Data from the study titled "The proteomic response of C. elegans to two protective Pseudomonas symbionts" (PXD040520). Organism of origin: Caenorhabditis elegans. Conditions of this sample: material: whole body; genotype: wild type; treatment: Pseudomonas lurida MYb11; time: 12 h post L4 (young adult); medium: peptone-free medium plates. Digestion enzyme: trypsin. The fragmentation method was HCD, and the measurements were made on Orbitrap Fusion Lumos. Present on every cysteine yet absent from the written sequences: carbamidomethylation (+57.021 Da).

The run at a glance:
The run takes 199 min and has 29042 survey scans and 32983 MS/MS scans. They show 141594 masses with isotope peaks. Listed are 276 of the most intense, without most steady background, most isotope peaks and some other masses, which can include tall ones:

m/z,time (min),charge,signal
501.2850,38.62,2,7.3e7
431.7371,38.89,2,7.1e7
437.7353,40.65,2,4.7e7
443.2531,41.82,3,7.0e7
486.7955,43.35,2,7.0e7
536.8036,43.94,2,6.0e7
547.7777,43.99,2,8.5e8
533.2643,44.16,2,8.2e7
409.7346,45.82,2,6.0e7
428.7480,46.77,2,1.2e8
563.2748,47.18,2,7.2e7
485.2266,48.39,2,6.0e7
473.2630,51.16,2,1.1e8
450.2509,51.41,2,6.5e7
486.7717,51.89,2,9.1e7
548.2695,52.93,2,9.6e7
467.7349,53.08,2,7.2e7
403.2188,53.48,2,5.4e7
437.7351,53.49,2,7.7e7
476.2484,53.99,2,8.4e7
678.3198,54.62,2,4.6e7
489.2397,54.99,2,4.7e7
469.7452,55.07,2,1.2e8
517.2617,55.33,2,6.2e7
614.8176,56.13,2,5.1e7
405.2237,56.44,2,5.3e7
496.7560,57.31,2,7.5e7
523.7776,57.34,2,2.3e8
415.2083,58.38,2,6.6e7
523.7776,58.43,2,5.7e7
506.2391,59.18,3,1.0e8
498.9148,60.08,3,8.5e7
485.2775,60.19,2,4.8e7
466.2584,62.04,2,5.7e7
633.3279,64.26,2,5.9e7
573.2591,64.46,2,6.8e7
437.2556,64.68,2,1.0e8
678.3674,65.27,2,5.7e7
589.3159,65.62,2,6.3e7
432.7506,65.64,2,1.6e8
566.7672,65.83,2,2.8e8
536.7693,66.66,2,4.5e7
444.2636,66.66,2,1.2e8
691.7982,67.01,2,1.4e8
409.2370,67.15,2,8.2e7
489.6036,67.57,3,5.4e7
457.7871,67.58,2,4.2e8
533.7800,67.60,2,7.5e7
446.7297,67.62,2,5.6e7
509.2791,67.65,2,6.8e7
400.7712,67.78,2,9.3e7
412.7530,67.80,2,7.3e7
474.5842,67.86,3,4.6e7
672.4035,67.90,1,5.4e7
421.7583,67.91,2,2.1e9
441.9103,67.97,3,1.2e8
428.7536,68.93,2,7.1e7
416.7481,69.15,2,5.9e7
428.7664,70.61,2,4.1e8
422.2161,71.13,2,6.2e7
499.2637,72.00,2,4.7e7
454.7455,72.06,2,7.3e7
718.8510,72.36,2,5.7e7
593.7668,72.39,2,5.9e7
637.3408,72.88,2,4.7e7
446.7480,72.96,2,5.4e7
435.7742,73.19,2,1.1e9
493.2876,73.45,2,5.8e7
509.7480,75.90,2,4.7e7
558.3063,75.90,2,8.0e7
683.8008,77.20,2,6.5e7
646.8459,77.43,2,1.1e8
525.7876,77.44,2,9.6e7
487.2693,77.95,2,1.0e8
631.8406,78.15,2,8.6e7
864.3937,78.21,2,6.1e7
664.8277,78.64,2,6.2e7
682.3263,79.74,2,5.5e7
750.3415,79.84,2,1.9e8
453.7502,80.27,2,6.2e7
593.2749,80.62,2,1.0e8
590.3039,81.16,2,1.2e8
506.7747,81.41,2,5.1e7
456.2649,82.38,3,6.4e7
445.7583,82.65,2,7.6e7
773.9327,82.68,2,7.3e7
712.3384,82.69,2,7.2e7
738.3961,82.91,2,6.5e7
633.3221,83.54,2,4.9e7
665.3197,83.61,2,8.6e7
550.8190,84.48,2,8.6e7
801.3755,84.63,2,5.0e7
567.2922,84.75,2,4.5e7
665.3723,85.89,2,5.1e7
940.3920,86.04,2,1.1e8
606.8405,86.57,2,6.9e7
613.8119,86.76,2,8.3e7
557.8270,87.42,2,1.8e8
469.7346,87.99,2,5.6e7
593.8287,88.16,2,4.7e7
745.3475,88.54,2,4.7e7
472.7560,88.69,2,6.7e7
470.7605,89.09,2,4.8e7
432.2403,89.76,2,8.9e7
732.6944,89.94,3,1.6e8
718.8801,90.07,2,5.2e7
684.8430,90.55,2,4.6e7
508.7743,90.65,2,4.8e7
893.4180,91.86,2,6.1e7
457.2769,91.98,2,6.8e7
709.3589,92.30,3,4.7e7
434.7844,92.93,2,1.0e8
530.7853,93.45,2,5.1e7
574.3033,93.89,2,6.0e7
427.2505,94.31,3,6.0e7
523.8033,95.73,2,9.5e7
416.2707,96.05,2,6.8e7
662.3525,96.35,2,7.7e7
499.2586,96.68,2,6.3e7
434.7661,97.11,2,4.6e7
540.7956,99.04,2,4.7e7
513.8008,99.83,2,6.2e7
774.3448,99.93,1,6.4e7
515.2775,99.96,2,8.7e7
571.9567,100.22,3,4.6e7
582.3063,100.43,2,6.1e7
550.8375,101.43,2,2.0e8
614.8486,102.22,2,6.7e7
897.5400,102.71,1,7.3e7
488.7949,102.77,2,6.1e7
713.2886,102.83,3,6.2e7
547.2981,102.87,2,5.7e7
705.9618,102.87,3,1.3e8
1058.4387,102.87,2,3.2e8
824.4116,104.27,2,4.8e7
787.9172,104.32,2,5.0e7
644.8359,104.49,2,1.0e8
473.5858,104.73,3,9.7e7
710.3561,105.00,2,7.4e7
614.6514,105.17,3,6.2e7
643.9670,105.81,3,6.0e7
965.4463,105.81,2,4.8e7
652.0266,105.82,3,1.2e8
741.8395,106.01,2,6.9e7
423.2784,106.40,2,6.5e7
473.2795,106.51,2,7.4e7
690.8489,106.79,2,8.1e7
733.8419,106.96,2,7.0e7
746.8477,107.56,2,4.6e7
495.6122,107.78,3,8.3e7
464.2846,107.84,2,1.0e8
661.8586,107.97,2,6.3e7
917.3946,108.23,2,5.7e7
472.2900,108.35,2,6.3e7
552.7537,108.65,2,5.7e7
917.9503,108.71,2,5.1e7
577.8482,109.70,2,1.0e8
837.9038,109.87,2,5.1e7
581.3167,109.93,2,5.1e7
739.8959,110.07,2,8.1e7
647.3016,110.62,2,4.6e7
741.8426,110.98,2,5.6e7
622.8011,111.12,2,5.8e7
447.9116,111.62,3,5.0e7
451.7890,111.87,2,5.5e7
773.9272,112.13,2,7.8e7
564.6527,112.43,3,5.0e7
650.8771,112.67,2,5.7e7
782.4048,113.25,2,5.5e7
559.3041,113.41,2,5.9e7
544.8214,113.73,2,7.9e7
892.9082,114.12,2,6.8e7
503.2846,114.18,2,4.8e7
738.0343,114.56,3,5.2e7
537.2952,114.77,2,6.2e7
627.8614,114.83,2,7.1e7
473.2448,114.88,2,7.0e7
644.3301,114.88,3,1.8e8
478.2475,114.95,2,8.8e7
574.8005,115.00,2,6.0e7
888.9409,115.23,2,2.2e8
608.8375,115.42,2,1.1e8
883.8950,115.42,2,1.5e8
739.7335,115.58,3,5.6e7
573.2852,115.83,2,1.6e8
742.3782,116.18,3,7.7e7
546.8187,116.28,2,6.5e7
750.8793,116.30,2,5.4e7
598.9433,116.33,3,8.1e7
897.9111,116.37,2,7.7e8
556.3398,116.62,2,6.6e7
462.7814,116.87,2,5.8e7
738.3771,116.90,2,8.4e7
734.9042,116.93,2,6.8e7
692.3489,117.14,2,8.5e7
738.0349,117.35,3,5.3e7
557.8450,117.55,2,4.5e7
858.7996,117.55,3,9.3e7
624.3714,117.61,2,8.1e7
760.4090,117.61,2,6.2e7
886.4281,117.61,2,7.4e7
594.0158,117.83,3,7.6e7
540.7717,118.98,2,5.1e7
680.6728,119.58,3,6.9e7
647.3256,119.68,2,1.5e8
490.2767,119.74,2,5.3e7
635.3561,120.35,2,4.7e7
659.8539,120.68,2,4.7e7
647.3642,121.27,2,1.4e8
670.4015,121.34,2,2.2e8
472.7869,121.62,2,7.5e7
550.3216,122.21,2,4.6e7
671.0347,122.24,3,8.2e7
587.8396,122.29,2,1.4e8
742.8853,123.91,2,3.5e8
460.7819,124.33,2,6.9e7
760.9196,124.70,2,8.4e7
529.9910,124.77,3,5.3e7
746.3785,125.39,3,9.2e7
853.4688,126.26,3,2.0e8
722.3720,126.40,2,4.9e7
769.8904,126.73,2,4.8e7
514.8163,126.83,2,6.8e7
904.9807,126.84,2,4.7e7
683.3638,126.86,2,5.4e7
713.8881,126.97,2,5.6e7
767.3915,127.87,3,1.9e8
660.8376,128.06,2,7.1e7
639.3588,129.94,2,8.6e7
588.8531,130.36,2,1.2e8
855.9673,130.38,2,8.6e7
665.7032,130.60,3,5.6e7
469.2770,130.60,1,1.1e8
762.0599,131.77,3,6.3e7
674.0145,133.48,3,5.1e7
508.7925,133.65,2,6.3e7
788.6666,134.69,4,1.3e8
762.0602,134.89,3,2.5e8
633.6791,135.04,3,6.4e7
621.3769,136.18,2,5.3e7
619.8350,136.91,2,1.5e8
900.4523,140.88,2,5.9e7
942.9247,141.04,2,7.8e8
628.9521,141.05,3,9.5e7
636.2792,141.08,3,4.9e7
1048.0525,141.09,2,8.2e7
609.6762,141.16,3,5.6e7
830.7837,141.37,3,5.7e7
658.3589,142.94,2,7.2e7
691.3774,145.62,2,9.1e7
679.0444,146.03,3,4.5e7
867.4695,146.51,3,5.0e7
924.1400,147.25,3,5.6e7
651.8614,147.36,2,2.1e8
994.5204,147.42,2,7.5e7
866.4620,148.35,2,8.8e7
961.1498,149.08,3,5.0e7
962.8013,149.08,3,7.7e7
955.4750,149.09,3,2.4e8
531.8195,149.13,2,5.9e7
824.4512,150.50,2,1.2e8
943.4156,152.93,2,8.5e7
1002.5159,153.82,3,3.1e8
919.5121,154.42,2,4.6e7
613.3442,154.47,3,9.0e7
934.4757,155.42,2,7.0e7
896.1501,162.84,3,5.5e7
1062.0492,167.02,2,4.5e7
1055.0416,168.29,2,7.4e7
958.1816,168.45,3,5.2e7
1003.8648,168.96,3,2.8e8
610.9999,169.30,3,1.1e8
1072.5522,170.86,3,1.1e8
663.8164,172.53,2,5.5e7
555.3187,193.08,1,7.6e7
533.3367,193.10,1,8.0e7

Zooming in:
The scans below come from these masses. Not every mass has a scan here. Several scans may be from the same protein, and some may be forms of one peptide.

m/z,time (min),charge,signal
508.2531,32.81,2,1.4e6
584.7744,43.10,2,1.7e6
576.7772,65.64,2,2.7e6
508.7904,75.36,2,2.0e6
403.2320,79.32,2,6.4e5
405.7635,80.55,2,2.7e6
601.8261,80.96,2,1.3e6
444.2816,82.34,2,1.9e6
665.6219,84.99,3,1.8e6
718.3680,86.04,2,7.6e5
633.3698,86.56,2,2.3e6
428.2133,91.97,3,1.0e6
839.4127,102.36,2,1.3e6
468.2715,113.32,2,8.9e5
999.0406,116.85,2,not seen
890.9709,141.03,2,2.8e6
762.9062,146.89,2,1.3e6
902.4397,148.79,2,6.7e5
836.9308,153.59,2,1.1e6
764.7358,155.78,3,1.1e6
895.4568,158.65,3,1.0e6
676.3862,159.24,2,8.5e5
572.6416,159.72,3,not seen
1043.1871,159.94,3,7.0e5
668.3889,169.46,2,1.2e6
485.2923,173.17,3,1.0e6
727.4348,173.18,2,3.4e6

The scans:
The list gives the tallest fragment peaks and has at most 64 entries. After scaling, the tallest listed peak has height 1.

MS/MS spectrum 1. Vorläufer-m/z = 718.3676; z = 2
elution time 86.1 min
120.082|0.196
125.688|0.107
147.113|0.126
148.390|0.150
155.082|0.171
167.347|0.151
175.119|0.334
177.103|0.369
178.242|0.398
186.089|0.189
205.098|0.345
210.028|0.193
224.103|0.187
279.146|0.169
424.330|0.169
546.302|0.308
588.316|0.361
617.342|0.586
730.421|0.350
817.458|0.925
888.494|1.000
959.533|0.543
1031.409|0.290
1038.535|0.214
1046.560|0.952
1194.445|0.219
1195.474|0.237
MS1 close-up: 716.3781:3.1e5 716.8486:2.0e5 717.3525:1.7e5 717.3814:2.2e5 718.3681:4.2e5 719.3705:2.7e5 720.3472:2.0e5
Fragment assignments: 175.119 -> y1; 546.302 -> y5; 617.342 -> y6; 730.421 -> y7; 817.458 -> y8; 888.494 -> y9; 959.533 -> y10; 1046.560 -> y11; 205.098 -> b2; 177.103 -> a2; 186.089 -> internal-GQ; 120.082 -> imm(F)
Top candidate: GFGQSAASIANTGVR, probability 99%

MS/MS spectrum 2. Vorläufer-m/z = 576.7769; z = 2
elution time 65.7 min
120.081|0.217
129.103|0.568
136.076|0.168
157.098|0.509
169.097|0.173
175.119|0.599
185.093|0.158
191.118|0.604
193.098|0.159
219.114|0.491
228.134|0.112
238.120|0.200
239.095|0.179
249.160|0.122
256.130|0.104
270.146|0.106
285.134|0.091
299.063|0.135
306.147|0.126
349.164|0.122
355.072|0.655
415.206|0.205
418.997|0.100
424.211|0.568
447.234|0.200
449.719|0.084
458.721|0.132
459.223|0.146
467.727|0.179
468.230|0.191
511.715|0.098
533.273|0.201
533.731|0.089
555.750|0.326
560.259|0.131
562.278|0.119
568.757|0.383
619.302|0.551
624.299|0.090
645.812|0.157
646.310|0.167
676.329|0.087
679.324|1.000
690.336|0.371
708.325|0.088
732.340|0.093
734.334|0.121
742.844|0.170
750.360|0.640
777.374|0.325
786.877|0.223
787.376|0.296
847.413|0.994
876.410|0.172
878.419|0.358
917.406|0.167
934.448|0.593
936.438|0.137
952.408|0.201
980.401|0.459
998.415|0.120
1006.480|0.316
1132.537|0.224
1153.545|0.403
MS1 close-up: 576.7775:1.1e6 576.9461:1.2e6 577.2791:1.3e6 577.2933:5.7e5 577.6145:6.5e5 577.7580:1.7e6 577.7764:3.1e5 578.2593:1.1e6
Fragment assignments: 175.119 -> y1; 447.234 -> y4; 679.324 -> y6; 750.360 -> y7; 847.413 -> y8; 424.211 -> y8²⁺; 934.448 -> y9; 467.727 -> y9²⁺; 219.114 -> b2; 306.147 -> b3; 560.259 -> y5-H2O; 415.206 -> y8-H2O²⁺; 458.721 -> y9-H2O²⁺; 191.118 -> a2; 169.097 -> internal-PA; 185.093 -> internal-SP; 238.120 -> internal-SPA-H2O; 256.130 -> internal-SPA; 270.146 -> internal-PAT; 120.081 -> imm(F); 459.223 -> y9-H2O²⁺ 13C; 468.230 -> y9²⁺ 13C
Top candidate: AFSPATMNTGR, probability 99%
Probably co-isolated: GVAPNHFQTSAGNCLR (3+), giving 157.098 -> b2; 228.134 -> b3; 562.278 -> y4; 619.302 -> y5; 690.336 -> y6; 777.374 -> y7; 878.419 -> y8; 1006.480 -> y9; 1153.545 -> y10

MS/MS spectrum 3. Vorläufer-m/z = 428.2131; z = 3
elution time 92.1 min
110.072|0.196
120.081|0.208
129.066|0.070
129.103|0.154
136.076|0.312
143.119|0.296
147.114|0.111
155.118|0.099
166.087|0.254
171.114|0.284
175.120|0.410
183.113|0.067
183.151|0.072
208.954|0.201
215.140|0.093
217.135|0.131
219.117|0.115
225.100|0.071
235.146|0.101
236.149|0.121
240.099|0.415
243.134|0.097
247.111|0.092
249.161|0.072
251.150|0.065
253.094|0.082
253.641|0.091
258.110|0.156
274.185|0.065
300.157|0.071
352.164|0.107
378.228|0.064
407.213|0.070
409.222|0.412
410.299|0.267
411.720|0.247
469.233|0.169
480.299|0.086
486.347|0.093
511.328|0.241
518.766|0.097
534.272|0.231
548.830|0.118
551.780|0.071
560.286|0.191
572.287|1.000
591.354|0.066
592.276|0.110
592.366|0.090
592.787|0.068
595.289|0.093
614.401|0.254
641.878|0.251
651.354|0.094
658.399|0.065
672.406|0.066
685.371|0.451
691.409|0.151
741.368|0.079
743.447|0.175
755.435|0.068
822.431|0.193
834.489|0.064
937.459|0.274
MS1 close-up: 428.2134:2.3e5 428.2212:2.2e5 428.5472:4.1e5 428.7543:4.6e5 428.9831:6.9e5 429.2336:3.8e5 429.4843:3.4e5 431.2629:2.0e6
Fragment assignments: 175.120 -> y1; 409.222 -> y3; 572.287 -> y4; 685.371 -> y5; 822.431 -> y6; 411.720 -> y6²⁺; 937.459 -> y7; 469.233 -> y7²⁺; 518.766 -> y8²⁺; 247.111 -> b2; 183.113 -> b2-CH4SO; 534.272 -> b5-CH4SO; 219.117 -> a2; 225.100 -> internal-DH-CO; 251.150 -> internal-HL; 253.094 -> internal-DH; 352.164 -> internal-VDH; 110.072 -> imm(H); 120.081 -> imm(F); 136.076 -> imm(Y)
Top candidate: VM(+15.99)VDHLYSFR, probability 99%

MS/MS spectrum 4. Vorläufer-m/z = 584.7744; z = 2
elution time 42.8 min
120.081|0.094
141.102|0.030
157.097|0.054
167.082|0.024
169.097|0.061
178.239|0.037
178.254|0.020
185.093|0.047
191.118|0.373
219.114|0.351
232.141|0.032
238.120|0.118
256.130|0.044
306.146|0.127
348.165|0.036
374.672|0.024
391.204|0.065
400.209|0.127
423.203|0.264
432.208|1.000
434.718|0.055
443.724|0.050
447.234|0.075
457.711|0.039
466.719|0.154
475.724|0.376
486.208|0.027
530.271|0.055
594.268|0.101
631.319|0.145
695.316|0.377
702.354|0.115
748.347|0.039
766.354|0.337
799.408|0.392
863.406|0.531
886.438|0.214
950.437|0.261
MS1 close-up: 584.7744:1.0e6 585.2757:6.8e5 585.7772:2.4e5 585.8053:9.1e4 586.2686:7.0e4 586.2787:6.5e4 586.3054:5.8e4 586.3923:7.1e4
Compared with scan 2, this peptide measures about 16.00 Da heavier. Recurring here: scan 2's b2, b3 and y4. Shifted by that mass, divided by the ion's charge: that scan's y6 to 695.316, y7 to 766.354, y8 to 863.406, y8²⁺ to 432.208, y9 to 950.437.
Fragment assignments: 232.141 -> y2; 447.234 -> y4; 594.268 -> y5; 695.316 -> y6; 348.165 -> y6²⁺; 766.354 -> y7; 863.406 -> y8; 432.208 -> y8²⁺; 950.437 -> y9; 475.724 -> y9²⁺; 219.114 -> b2; 306.146 -> b3; 530.271 -> y5-CH4SO; 631.319 -> y6-CH4SO; 702.354 -> y7-CH4SO; 748.347 -> y7-H2O; 374.672 -> y7-H2O²⁺; 799.408 -> y8-CH4SO; 400.209 -> y8-CH4SO²⁺; 423.203 -> y8-H2O²⁺; 886.438 -> y9-CH4SO; 443.724 -> y9-CH4SO²⁺; 466.719 -> y9-H2O²⁺; 191.118 -> a2; 141.102 -> internal-PA-CO; 157.097 -> internal-SP-CO; 167.082 -> internal-SP-H2O; 169.097 -> internal-PA; 185.093 -> internal-SP; 238.120 -> internal-SPA-H2O; 256.130 -> internal-SPA; 120.081 -> imm(F)
Top candidate: AFSPATM(+15.99)NTGR, probability 99%

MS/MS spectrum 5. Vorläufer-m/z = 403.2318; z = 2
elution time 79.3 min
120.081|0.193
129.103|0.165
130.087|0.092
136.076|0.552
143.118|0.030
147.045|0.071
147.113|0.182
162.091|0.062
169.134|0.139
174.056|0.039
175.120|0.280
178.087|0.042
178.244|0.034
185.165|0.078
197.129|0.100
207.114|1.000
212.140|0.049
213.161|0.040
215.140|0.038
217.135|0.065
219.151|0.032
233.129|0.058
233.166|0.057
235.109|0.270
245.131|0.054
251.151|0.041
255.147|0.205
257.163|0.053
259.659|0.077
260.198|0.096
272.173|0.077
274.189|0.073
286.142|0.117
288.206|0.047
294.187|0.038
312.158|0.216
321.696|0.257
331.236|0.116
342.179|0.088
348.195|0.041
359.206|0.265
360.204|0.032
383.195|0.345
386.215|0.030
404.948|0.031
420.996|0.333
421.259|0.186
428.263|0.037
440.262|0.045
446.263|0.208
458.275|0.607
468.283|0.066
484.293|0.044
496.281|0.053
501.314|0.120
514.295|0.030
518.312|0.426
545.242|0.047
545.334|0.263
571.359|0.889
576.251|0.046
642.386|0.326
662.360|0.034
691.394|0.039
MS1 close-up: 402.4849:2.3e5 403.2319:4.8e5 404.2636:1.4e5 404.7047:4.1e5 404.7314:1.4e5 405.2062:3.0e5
Fragment assignments: 175.120 -> y1; 272.173 -> y2; 359.206 -> y3; 458.275 -> y4; 571.359 -> y5; 235.109 -> b2; 348.195 -> b3; 255.147 -> y2-NH3; 342.179 -> y3-NH3; 440.262 -> y4-H2O; 207.114 -> a2; 185.165 -> internal-LV-CO; 213.161 -> internal-LV; 120.081 -> imm(F)
Top candidate: SFLVSPR, probability 99%

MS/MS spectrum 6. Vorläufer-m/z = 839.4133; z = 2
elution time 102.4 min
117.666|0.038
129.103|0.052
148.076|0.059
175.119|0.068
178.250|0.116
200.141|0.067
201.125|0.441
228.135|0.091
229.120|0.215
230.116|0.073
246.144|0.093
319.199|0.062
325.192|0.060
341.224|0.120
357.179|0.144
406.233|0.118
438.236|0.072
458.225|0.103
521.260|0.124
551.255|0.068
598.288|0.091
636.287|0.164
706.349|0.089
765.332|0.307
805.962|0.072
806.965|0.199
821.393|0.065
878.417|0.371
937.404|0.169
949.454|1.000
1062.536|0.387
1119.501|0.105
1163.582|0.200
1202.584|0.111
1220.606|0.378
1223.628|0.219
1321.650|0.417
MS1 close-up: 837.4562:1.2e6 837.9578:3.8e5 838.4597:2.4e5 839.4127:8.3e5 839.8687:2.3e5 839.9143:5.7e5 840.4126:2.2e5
Fragment assignments: 319.199 -> y3; 406.233 -> y4; 521.260 -> y5; 636.287 -> y6; 765.332 -> y7; 878.417 -> y8; 949.454 -> y9; 1062.536 -> y10; 1163.582 -> y11; 1220.606 -> y12; 1321.650 -> y13; 229.120 -> b2; 357.179 -> b3; 458.225 -> b4; 129.103 -> y1-H2O; 200.141 -> y2-H2O; 1202.584 -> y12-H2O; 598.288 -> b6-H2O; 201.125 -> a2; 230.116 -> internal-QT
Top candidate: DLQTGTIALEDDSTAK, probability 99%

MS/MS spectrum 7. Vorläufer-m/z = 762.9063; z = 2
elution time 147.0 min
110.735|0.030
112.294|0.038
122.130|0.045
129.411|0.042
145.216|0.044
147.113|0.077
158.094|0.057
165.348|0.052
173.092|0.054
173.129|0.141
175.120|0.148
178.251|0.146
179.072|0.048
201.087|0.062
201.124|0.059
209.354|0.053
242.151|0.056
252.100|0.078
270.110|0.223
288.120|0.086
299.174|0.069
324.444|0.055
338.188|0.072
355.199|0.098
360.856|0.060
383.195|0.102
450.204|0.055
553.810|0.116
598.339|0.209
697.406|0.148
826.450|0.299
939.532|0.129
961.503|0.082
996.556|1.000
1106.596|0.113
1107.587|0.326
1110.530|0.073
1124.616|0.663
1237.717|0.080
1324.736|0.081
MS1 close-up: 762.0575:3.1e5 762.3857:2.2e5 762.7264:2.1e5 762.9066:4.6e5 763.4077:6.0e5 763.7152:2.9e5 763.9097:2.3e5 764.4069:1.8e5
Fragment assignments: 175.120 -> y1; 338.188 -> y2; 598.339 -> y4; 697.406 -> y5; 826.450 -> y6; 939.532 -> y7; 996.556 -> y8; 1124.616 -> y9; 1324.736 -> y11; 201.087 -> b2; 288.120 -> b3; 158.094 -> y1-NH3; 1106.596 -> y9-H2O; 1107.587 -> y9-NH3; 553.810 -> y9-H2O²⁺; 270.110 -> b3-H2O; 383.195 -> b4-H2O; 173.092 -> a2; 173.129 -> internal-SI-CO; 201.124 -> internal-SI; 242.151 -> internal-IQ; 299.174 -> internal-IQG
Top candidate: EASIQGLEVFLYR, probability 99%

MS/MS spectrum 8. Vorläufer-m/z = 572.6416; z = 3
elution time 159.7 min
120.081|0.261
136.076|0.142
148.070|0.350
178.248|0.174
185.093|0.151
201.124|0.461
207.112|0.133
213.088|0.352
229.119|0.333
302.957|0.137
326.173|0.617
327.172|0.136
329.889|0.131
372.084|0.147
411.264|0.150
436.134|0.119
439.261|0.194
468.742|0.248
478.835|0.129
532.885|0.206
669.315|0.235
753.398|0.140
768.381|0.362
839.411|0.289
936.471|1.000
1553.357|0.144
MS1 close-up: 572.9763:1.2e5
Fragment assignments: 669.315 -> y5; 768.381 -> y6; 839.411 -> y7; 936.471 -> y8; 468.742 -> y8²⁺; 229.119 -> b2; 439.261 -> b4; 201.124 -> a2; 411.264 -> a4; 185.093 -> internal-PD-CO; 213.088 -> internal-PD; 326.173 -> internal-LPD; 136.076 -> imm(Y)
Top candidate: DLLPDLLPAVYEETK, probability 90%

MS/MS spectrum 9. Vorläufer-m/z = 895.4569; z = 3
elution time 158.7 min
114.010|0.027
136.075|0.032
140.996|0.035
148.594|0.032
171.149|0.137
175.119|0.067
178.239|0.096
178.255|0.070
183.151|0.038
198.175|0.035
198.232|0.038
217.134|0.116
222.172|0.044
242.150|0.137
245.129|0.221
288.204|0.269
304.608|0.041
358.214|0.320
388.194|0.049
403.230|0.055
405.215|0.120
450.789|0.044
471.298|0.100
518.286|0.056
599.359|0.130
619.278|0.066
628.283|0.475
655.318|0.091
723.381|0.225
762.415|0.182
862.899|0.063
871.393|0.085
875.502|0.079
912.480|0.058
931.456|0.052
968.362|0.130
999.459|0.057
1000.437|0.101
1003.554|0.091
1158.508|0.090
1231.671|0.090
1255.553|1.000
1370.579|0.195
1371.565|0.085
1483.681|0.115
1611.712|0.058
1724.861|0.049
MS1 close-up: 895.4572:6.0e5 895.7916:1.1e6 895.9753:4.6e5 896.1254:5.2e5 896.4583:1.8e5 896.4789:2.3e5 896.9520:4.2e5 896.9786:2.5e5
Fragment assignments: 175.119 -> y1; 288.204 -> y2; 403.230 -> y3; 655.318 -> y5; 871.393 -> y7; 1000.437 -> y8; 1158.508 -> y10; 1255.553 -> y11; 628.283 -> y11²⁺; 1370.579 -> y12; 1483.681 -> y13; 1611.712 -> y14; 862.899 -> y15²⁺; 619.278 -> y11-H2O²⁺; 999.459 -> y17-H2O²⁺; 171.149 -> a2; 217.134 -> internal-PF-CO; 242.150 -> internal-LQ; 245.129 -> internal-PF; 358.214 -> internal-PFL; 405.215 -> internal-LQY; 471.298 -> internal-PFLL; 599.359 -> internal-PFLLQ; 762.415 -> internal-PFLLQY; 136.075 -> imm(Y)
Top candidate: VVPFLLQYLQIDPGTESEHDDLR, probability 99%

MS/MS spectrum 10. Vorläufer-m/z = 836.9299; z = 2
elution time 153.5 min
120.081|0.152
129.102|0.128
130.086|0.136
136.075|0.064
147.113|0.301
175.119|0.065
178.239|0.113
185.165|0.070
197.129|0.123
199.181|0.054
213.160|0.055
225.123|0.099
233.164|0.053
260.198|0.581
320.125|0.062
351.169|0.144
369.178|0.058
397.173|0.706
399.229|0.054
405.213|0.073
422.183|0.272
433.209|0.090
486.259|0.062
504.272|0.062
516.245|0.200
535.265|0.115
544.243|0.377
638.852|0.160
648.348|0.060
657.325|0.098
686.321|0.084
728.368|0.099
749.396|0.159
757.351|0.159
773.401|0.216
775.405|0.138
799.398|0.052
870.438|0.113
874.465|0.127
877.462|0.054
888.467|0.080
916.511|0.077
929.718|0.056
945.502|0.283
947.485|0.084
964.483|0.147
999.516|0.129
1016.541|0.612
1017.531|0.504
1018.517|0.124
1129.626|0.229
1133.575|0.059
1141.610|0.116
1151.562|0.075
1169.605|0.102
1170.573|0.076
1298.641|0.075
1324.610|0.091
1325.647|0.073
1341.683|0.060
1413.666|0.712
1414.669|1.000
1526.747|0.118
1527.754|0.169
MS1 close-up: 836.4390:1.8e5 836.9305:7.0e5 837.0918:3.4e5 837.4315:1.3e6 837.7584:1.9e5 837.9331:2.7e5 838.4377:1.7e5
Fragment assignments: 147.113 -> y1; 260.198 -> y2; 504.272 -> y4; 775.405 -> y6; 874.465 -> y7; 945.502 -> y8; 1016.541 -> y9; 1129.626 -> y10; 638.852 -> y11²⁺; 225.123 -> b2; 397.173 -> b4; 544.243 -> b5; 657.325 -> b6; 728.368 -> b7; 799.398 -> b8; 1169.605 -> b11; 1298.641 -> b12; 1413.666 -> b13; 1526.747 -> b14; 129.102 -> y1-H2O; 130.086 -> y1-NH3; 486.259 -> y4-H2O; 999.516 -> y9-NH3; 197.129 -> a2; 369.178 -> a4; 516.245 -> a5; 1141.610 -> a11; 320.125 -> internal-GDF; 433.209 -> internal-IGDF; 120.081 -> imm(F); 1414.669 -> b13 13C; 1527.754 -> b14 13C
Top candidate: (-17.03)-QIGDFLAAVRDEDLK, probability 99%

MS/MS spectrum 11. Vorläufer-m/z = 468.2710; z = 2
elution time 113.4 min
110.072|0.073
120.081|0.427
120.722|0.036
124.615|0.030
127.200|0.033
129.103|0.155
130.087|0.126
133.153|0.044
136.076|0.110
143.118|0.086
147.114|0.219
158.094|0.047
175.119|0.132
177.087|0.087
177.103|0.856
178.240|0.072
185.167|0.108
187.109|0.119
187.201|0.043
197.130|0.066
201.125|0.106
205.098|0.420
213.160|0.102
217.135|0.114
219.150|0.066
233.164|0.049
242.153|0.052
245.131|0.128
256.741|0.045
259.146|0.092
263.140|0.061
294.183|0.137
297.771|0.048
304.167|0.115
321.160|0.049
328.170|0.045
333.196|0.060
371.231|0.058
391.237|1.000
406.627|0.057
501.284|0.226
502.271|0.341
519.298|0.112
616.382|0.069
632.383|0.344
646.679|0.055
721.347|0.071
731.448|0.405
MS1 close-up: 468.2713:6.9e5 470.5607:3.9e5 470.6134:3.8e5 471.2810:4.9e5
Fragment assignments: 147.114 -> y1; 294.183 -> y2; 391.237 -> y3; 519.298 -> y4; 632.383 -> y5; 731.448 -> y6; 205.098 -> b2; 304.167 -> b3; 129.103 -> y1-H2O; 130.087 -> y1-NH3; 501.284 -> y4-H2O; 502.271 -> y4-NH3; 177.103 -> a2; 185.167 -> internal-VI-CO; 213.160 -> internal-VI; 217.135 -> internal-PF-CO; 242.153 -> internal-IQ; 245.131 -> internal-PF; 120.081 -> imm(F)
Top candidate: GFVIQPFK, probability 99%

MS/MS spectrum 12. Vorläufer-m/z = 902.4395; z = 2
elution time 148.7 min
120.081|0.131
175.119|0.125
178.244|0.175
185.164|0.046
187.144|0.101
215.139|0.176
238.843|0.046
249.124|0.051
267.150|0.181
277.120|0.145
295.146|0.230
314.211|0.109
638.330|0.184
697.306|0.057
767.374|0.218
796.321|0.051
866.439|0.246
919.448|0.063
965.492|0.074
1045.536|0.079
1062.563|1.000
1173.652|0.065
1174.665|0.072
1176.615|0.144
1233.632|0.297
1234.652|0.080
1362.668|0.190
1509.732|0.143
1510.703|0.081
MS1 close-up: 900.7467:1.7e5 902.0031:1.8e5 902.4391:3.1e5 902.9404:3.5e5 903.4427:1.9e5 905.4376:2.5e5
Fragment assignments: 175.119 -> y1; 638.330 -> y5; 767.374 -> y6; 866.439 -> y7; 1062.563 -> y9; 1176.615 -> y10; 1233.632 -> y11; 1362.668 -> y12; 1509.732 -> y13; 295.146 -> b2; 1045.536 -> y9-NH3; 267.150 -> a2; 249.124 -> internal-FT; 277.120 -> internal-FE; 120.081 -> imm(F)
Top candidate: FFFEGNPVVESFTQR, probability 99%

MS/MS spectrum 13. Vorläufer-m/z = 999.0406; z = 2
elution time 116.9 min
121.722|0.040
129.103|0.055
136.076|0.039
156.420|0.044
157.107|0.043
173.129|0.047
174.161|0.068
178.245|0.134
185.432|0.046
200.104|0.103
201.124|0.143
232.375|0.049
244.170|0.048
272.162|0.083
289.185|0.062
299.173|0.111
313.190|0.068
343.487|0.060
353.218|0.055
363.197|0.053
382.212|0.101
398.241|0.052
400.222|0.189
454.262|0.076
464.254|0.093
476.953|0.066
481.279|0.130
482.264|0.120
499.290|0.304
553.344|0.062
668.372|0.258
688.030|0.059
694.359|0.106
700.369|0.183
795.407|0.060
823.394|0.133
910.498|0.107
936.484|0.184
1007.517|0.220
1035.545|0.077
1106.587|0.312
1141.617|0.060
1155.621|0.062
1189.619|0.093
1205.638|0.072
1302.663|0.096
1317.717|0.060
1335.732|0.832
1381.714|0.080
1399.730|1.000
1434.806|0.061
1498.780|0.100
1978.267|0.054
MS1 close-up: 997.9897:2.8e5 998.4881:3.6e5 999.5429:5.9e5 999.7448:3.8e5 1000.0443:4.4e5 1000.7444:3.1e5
Fragment assignments: 464.254 -> y4; 1205.638 -> y11; 1302.663 -> y12; 1399.730 -> y13; 700.369 -> y13²⁺; 1498.780 -> y14; 201.124 -> b2; 272.162 -> b3; 400.222 -> b4; 499.290 -> b5; 129.103 -> y1-H2O; 1335.732 -> y13-CH4SO; 1381.714 -> y13-H2O; 668.372 -> y13-CH4SO²⁺; 1434.806 -> y14-CH4SO; 382.212 -> b4-H2O; 481.279 -> b5-H2O; 482.264 -> b5-NH3; 173.129 -> a2; 244.170 -> a3; 200.104 -> internal-AQ; 299.173 -> internal-AQV; 313.190 -> internal-LAQ; 398.241 -> internal-AQVV
Top candidate: SLAQVVPPGSQNIEIAVM(+15.99)K, probability 90%

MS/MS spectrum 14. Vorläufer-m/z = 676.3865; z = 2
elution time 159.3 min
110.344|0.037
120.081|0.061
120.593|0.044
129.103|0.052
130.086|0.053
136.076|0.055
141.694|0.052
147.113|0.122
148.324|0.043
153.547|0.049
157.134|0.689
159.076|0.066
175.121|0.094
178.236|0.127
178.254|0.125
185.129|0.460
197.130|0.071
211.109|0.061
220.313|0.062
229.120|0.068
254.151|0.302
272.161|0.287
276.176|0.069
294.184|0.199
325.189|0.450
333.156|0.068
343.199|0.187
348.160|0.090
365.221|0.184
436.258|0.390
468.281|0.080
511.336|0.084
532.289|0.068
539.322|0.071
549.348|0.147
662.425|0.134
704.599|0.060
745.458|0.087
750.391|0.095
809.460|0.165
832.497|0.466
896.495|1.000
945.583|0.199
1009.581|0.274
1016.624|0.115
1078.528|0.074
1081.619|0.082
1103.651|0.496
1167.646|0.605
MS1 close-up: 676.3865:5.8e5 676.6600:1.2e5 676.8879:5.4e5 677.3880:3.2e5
Fragment assignments: 147.113 -> y1; 294.184 -> y2; 365.221 -> y3; 436.258 -> y4; 549.348 -> y5; 662.425 -> y6; 809.460 -> y7; 896.495 -> y8; 1009.581 -> y9; 1167.646 -> y11; 185.129 -> b2; 272.161 -> b3; 343.199 -> b4; 129.103 -> y1-H2O; 130.086 -> y1-NH3; 832.497 -> y8-CH4SO; 945.583 -> y9-CH4SO; 1016.624 -> y10-CH4SO; 1103.651 -> y11-CH4SO; 254.151 -> b3-H2O; 325.189 -> b4-H2O; 157.134 -> a2; 159.076 -> internal-SA; 348.160 -> internal-ISM(+15.99); 120.081 -> imm(F)
Top candidate: AISAISM(+15.99)LLAAFK, probability 99%

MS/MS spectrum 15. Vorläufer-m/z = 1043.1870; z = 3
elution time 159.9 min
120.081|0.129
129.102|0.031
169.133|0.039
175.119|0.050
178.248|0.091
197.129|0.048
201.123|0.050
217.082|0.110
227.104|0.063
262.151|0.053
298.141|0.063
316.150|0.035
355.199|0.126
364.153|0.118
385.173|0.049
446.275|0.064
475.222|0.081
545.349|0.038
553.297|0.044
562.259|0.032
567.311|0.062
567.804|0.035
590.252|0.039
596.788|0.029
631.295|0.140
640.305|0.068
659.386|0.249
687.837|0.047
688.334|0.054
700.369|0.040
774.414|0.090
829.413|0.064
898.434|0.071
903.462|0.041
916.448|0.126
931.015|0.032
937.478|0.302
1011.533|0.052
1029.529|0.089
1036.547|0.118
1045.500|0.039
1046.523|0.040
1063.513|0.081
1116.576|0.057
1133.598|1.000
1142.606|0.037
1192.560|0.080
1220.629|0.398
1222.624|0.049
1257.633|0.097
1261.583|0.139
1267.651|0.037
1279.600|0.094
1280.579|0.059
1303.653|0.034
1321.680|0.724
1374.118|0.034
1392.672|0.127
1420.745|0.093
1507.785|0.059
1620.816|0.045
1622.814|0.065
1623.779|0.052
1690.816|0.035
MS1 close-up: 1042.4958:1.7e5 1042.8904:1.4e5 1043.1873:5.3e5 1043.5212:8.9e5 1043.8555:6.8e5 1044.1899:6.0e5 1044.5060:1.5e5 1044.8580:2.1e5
Fragment assignments: 175.119 -> y1; 262.151 -> y2; 446.275 -> y4; 545.349 -> y5; 659.386 -> y6; 774.414 -> y7; 937.478 -> y8; 1036.547 -> y9; 1133.598 -> y10; 567.311 -> y10²⁺; 1220.629 -> y11; 1321.680 -> y12; 1420.745 -> y13; 1507.785 -> y14; 1622.814 -> y15; 217.082 -> b2; 364.153 -> b3; 590.252 -> b5; 916.448 -> b8; 1063.513 -> b9; 1192.560 -> b10; 596.788 -> b10²⁺; 1279.600 -> b11; 640.305 -> b11²⁺; 1392.672 -> b12; 1620.816 -> b14; 1046.523 -> b19²⁺; 1116.576 -> y10-NH3; 1303.653 -> y12-H2O; 898.434 -> b8-H2O; 1045.500 -> b9-H2O; 1261.583 -> b11-H2O; 631.295 -> b11-H2O²⁺; 687.837 -> b12-H2O²⁺; 688.334 -> b12-NH3²⁺; 1690.816 -> b15-NH3; 169.133 -> internal-PV-CO; 197.129 -> internal-PV; 201.123 -> internal-SL; 227.104 -> internal-PE; 298.141 -> internal-LDS-H2O; 316.150 -> internal-LDS; 355.199 -> internal-PEK; 475.222 -> internal-PTFE; 553.297 -> internal-PEKPT; 700.369 -> internal-PEKPTF; 120.081 -> imm(F)
Top candidate: TDFPEKPTFESLLDSVTSPVYDNVALSR, probability 99%

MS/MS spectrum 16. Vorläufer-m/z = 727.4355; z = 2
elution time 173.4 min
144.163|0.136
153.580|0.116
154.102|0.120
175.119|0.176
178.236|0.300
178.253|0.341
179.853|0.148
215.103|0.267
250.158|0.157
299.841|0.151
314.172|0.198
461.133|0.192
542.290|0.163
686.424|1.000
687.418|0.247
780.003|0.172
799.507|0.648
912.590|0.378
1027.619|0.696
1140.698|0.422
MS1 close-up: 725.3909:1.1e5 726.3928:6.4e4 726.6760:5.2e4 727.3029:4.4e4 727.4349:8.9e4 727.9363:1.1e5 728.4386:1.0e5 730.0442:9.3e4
Fragment assignments: 175.119 -> y1; 686.424 -> y6; 799.507 -> y7; 912.590 -> y8; 1027.619 -> y9; 1140.698 -> y10; 215.103 -> b2; 314.172 -> b3; 542.290 -> b5
Top candidate: VDVLDLIGEVLLR, probability 99%

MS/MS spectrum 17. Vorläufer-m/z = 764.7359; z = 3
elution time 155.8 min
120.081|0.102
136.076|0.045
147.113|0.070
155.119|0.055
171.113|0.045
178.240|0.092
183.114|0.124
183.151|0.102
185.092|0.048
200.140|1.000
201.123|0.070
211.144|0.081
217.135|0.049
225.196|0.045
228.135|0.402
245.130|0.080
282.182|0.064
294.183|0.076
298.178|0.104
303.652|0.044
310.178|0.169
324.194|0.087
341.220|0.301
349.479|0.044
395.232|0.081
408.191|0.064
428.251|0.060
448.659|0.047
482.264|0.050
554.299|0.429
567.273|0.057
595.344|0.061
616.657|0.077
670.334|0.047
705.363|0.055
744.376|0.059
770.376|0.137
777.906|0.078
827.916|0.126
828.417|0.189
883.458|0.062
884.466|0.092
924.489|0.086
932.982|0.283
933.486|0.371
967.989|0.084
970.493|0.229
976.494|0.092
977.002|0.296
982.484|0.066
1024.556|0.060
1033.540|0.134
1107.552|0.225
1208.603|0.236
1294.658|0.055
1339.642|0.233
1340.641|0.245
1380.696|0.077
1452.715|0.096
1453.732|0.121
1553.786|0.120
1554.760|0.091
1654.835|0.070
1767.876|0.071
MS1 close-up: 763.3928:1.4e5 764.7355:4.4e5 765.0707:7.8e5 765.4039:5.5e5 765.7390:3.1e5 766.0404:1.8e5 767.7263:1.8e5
Fragment assignments: 147.113 -> y1; 310.178 -> y2; 554.299 -> y4; 770.376 -> y6; 883.458 -> y7; 970.493 -> y8; 1107.552 -> y9; 1208.603 -> y10; 1339.642 -> y11; 670.334 -> y11²⁺; 1452.715 -> y12; 1553.786 -> y13; 1654.835 -> y14; 827.916 -> y14²⁺; 884.466 -> y15²⁺; 932.982 -> y16²⁺; 976.494 -> y17²⁺; 228.135 -> b2; 341.220 -> b3; 428.251 -> b4; 967.989 -> y17-NH3²⁺; 324.194 -> b3-NH3; 200.140 -> a2; 183.114 -> internal-LS-H2O; 183.151 -> internal-PL-CO; 185.092 -> internal-SP; 201.123 -> internal-LS; 211.144 -> internal-PL; 217.135 -> internal-PF-CO; 245.130 -> internal-PF; 298.178 -> internal-LSP; 408.191 -> internal-PFY; 120.081 -> imm(F); 136.076 -> imm(Y); 828.417 -> y14²⁺ 13C; 933.486 -> y16²⁺ 13C; 1340.641 -> y11 13C
Top candidate: NLLSPLTTIMTHSISEPFYK, probability 99%

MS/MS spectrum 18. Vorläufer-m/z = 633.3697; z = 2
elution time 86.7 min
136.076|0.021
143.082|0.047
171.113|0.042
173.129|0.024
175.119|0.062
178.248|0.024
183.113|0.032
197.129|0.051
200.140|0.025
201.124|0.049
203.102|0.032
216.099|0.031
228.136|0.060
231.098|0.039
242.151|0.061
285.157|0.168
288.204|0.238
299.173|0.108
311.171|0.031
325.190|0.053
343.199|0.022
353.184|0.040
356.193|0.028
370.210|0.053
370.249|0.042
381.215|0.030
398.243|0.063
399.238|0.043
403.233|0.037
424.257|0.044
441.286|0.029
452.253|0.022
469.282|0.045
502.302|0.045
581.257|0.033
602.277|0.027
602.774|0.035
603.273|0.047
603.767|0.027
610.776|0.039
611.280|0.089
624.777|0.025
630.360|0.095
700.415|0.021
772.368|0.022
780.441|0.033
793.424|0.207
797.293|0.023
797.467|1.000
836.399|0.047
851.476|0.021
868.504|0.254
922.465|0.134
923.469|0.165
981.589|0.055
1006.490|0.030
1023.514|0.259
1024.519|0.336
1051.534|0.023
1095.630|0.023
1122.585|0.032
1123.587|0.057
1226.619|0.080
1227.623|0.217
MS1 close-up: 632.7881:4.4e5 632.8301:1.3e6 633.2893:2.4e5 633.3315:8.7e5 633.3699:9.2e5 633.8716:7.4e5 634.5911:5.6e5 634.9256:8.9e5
Fragment assignments: 175.119 -> y1; 700.415 -> y6; 797.467 -> y7; 399.238 -> y7²⁺; 868.504 -> y8; 981.589 -> y9; 1095.630 -> y10; 171.113 -> b2; 285.157 -> b3; 398.243 -> b4; 469.282 -> b5; 780.441 -> y7-NH3; 851.476 -> y8-NH3; 381.215 -> b4-NH3; 452.253 -> b5-NH3; 370.249 -> a4; 441.286 -> a5; 299.173 -> internal-ANL; 370.210 -> internal-ANLA
Top candidate: VANLAPGQVLQR, probability 99%
Probably co-isolated: AAVTEYQVDIR (2+), giving 143.082 -> b2; 242.151 -> b3; 288.204 -> y2; 343.199 -> b4; 403.233 -> y3; 502.302 -> y4; 630.360 -> y5; 793.424 -> y6; 922.465 -> y7; 1023.514 -> y8; 1122.585 -> y9

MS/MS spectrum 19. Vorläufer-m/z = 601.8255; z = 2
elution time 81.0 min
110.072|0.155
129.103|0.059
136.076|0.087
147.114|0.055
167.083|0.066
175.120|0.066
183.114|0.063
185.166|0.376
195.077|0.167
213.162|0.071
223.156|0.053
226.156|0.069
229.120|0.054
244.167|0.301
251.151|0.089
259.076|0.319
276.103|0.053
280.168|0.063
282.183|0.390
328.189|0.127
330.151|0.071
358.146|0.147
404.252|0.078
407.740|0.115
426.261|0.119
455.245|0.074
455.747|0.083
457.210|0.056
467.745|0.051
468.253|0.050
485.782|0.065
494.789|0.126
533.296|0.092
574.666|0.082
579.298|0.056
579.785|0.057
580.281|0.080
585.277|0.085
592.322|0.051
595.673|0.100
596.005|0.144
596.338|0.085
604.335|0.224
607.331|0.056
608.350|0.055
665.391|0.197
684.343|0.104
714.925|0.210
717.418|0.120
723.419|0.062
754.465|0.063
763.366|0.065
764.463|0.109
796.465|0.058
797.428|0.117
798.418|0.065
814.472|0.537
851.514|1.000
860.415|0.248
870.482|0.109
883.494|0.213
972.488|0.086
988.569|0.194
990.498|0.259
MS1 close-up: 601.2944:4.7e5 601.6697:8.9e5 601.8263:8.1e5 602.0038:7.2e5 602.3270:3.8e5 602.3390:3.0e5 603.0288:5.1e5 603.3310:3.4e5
Fragment assignments: none
Top candidate: no reliable match

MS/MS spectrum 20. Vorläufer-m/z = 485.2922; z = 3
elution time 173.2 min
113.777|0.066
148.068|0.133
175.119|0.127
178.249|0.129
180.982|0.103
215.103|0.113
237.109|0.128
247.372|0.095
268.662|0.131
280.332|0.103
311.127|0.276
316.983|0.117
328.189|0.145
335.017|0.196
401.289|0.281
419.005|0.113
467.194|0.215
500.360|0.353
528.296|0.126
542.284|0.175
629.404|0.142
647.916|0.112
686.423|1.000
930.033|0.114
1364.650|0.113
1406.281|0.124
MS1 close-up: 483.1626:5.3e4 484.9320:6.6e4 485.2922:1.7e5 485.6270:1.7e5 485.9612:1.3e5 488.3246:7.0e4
The same neutral mass as scan 16, in a different charge state and at about the same time. The peaks in common include scan 16's b2, b5, y1 and y6.
Fragment assignments: 175.119 -> y1; 401.289 -> y3; 500.360 -> y4; 629.404 -> y5; 686.423 -> y6; 215.103 -> b2; 542.284 -> b5; 328.189 -> internal-DVL
Top candidate: VDVLDLIGEVLLR, probability 99%

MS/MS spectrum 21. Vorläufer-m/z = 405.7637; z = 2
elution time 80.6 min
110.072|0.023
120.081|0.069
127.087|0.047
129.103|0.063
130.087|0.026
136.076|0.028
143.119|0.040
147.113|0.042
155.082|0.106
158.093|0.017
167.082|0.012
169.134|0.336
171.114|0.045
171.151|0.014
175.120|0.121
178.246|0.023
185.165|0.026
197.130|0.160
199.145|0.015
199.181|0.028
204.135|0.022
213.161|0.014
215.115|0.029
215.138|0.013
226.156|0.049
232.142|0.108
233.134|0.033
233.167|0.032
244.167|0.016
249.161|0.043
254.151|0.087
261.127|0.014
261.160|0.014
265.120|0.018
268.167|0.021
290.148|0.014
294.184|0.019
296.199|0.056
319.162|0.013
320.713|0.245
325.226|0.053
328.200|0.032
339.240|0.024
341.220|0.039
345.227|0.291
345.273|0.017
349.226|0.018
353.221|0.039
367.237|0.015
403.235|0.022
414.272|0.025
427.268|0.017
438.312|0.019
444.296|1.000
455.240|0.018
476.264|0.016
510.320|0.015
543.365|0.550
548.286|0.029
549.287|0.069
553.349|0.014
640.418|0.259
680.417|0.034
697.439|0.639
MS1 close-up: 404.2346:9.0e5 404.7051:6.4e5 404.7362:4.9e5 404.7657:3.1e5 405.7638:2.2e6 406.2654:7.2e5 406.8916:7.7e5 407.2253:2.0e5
Fragment assignments: 175.120 -> y1; 232.142 -> y2; 345.227 -> y3; 444.296 -> y4; 543.365 -> y5; 640.418 -> y6; 320.713 -> y6²⁺; 697.439 -> y7; 349.226 -> y7²⁺; 171.114 -> b2; 268.167 -> b3; 367.237 -> b4; 158.093 -> y1-NH3; 215.115 -> y2-NH3; 328.200 -> y3-NH3; 427.268 -> y4-NH3; 680.417 -> y7-NH3; 143.119 -> a2; 339.240 -> a4; 127.087 -> internal-GP-CO; 155.082 -> internal-GP; 169.134 -> internal-PV-CO; 171.151 -> internal-VV-CO; 185.165 -> internal-VI-CO; 197.130 -> internal-PV; 199.145 -> internal-VV; 213.161 -> internal-VI; 254.151 -> internal-GPV; 296.199 -> internal-PVV; 353.221 -> internal-GPVV
Top candidate: IGPVVIGR, probability 99%

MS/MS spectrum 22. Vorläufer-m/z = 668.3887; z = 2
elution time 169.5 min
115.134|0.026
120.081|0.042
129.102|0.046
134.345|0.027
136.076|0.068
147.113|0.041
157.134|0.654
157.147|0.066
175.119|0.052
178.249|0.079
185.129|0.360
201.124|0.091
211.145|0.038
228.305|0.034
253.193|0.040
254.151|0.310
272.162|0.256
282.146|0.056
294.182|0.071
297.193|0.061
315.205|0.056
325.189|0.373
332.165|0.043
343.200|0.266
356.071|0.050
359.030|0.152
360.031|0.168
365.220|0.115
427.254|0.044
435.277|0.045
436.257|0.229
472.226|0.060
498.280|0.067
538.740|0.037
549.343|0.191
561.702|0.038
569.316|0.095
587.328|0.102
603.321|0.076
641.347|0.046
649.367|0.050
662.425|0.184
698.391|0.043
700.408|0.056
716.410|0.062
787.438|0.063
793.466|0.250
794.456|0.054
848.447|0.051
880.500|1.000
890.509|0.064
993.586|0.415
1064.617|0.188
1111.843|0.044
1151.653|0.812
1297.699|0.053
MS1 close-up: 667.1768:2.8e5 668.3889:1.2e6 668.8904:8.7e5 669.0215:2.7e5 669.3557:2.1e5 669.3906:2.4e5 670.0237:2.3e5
Compared with scan 14, the neutral mass is about 16.00 Da lighter. The peaks in common include scan 14's b3, b4, y1, y2, y3, y4, y5 and y6. Moved by the same mass: scan 14's y7 to 793.466, y8 to 880.500, y9 to 993.586, y11 to 1151.653.
Fragment assignments: 147.113 -> y1; 294.182 -> y2; 365.220 -> y3; 436.257 -> y4; 549.343 -> y5; 662.425 -> y6; 793.466 -> y7; 880.500 -> y8; 993.586 -> y9; 1064.617 -> y10; 1151.653 -> y11; 185.129 -> b2; 272.162 -> b3; 343.200 -> b4; 787.438 -> b8; 129.102 -> y1-H2O; 254.151 -> b3-H2O; 325.189 -> b4-H2O; 157.134 -> a2; 315.205 -> a4; 201.124 -> internal-IS; 332.165 -> internal-ISM; 120.081 -> imm(F)
Top candidate: AISAISMLLAAFK, probability 99%

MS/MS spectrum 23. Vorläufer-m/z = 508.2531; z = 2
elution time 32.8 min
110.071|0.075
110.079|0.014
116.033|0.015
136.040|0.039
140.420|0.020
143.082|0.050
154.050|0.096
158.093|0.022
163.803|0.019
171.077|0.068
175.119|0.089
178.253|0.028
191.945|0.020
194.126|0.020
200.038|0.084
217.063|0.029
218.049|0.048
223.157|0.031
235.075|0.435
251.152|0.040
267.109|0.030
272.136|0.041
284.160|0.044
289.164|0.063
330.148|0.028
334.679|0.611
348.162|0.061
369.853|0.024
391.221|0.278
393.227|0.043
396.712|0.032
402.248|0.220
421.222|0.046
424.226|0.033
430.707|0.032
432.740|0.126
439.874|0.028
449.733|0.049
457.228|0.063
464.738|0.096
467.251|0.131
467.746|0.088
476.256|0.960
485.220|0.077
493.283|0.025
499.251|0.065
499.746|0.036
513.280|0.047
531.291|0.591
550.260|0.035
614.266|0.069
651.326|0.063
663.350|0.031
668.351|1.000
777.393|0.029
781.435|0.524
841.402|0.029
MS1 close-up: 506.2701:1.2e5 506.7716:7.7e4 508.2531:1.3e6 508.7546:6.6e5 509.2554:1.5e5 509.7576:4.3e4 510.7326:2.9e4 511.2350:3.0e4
Fragment assignments: 175.119 -> y1; 289.164 -> y2; 402.248 -> y3; 531.291 -> y4; 668.351 -> y5; 334.679 -> y5²⁺; 781.435 -> y6; 391.221 -> y6²⁺; 464.738 -> y7²⁺; 235.075 -> b2; 348.162 -> b3; 485.220 -> b4; 614.266 -> b5; 158.093 -> y1-NH3; 272.136 -> y2-NH3; 513.280 -> y4-H2O; 651.326 -> y5-NH3; 432.740 -> y7-CH4SO²⁺; 171.077 -> b2-CH4SO; 217.063 -> b2-H2O; 284.160 -> b3-CH4SO; 330.148 -> b3-H2O; 421.222 -> b4-CH4SO; 663.350 -> b6-CH4SO; 777.393 -> b7-CH4SO; 457.228 -> a4; 476.256 -> precursor-CH4SO²⁺; 499.251 -> precursor-H2O²⁺; 499.746 -> precursor-NH3²⁺; 223.157 -> internal-IH-CO; 251.152 -> internal-IH; 267.109 -> internal-HE; 110.071 -> imm(H)
Top candidate: SM(+15.99)IHELNR, probability 99%

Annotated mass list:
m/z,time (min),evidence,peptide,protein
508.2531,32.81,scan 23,SM(+15.99)IHELNR,sec-61.a
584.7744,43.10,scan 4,AFSPATM(+15.99)NTGR,sec-61.a
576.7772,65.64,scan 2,AFSPATMNTGR,sec-61.a
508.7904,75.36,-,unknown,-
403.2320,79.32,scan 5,SFLVSPR,nxf-1
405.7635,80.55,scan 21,IGPVVIGR,cand-1
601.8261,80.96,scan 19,unknown,-
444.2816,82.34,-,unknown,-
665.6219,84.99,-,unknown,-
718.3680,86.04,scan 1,GFGQSAASIANTGVR,nxf-1
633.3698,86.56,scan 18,VANLAPGQVLQR,cand-1
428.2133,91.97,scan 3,VM(+15.99)VDHLYSFR,cand-1
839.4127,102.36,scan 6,DLQTGTIALEDDSTAK,cand-1
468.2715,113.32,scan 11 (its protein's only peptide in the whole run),GFVIQPFK,ShKT domain-containing protein (A8WHS3) (rests on one peptide)
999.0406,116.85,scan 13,SLAQVVPPGSQNIEIAVM(+15.99)K,pas-4
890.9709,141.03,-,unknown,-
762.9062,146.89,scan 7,EASIQGLEVFLYR,cand-1
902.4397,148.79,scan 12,FFFEGNPVVESFTQR,nxf-1
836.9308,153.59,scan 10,(-17.03)-QIGDFLAAVRDEDLK,cand-1
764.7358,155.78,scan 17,NLLSPLTTIMTHSISEPFYK,cand-1
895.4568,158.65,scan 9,VVPFLLQYLQIDPGTESEHDDLR,cand-1
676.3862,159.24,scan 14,AISAISM(+15.99)LLAAFK,cand-1
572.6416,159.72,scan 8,DLLPDLLPAVYEETK,cand-1
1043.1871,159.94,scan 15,TDFPEKPTFESLLDSVTSPVYDNVALSR,cand-1
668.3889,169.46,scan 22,AISAISMLLAAFK,cand-1
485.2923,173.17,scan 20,VDVLDLIGEVLLR,cand-1
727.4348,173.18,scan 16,VDVLDLIGEVLLR,cand-1

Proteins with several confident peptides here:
- Scans 1, 5 and 12: 3 peptides of Nuclear RNA export factor 1 (nxf-1, Q9XVS7). These scans cover residues 80-94, 299-313 and 506-512 of its 628 residues.
- Scans 2, 4 and 23: 2 peptides of Translocon Sec61/SecY plug domain-containing protein (sec-61.a, O18239). These scans cover residues 195-205 and 405-412 of its 473 residues.
- Scans 3, 6, 7, 8, 9, 10, 14, 15, 16, 17, 18, 20, 21 and 22: 12 peptides of Cullin-associated NEDD8-dissociated protein 1 (cand-1, G5ED41). These scans cover residues 31-46, 152-164, 179-188, 262-297, 381-388, 545-564, 616-628, 792-819, 1047-1061, 1083-1097 and 1171-1182 of its 1274 residues.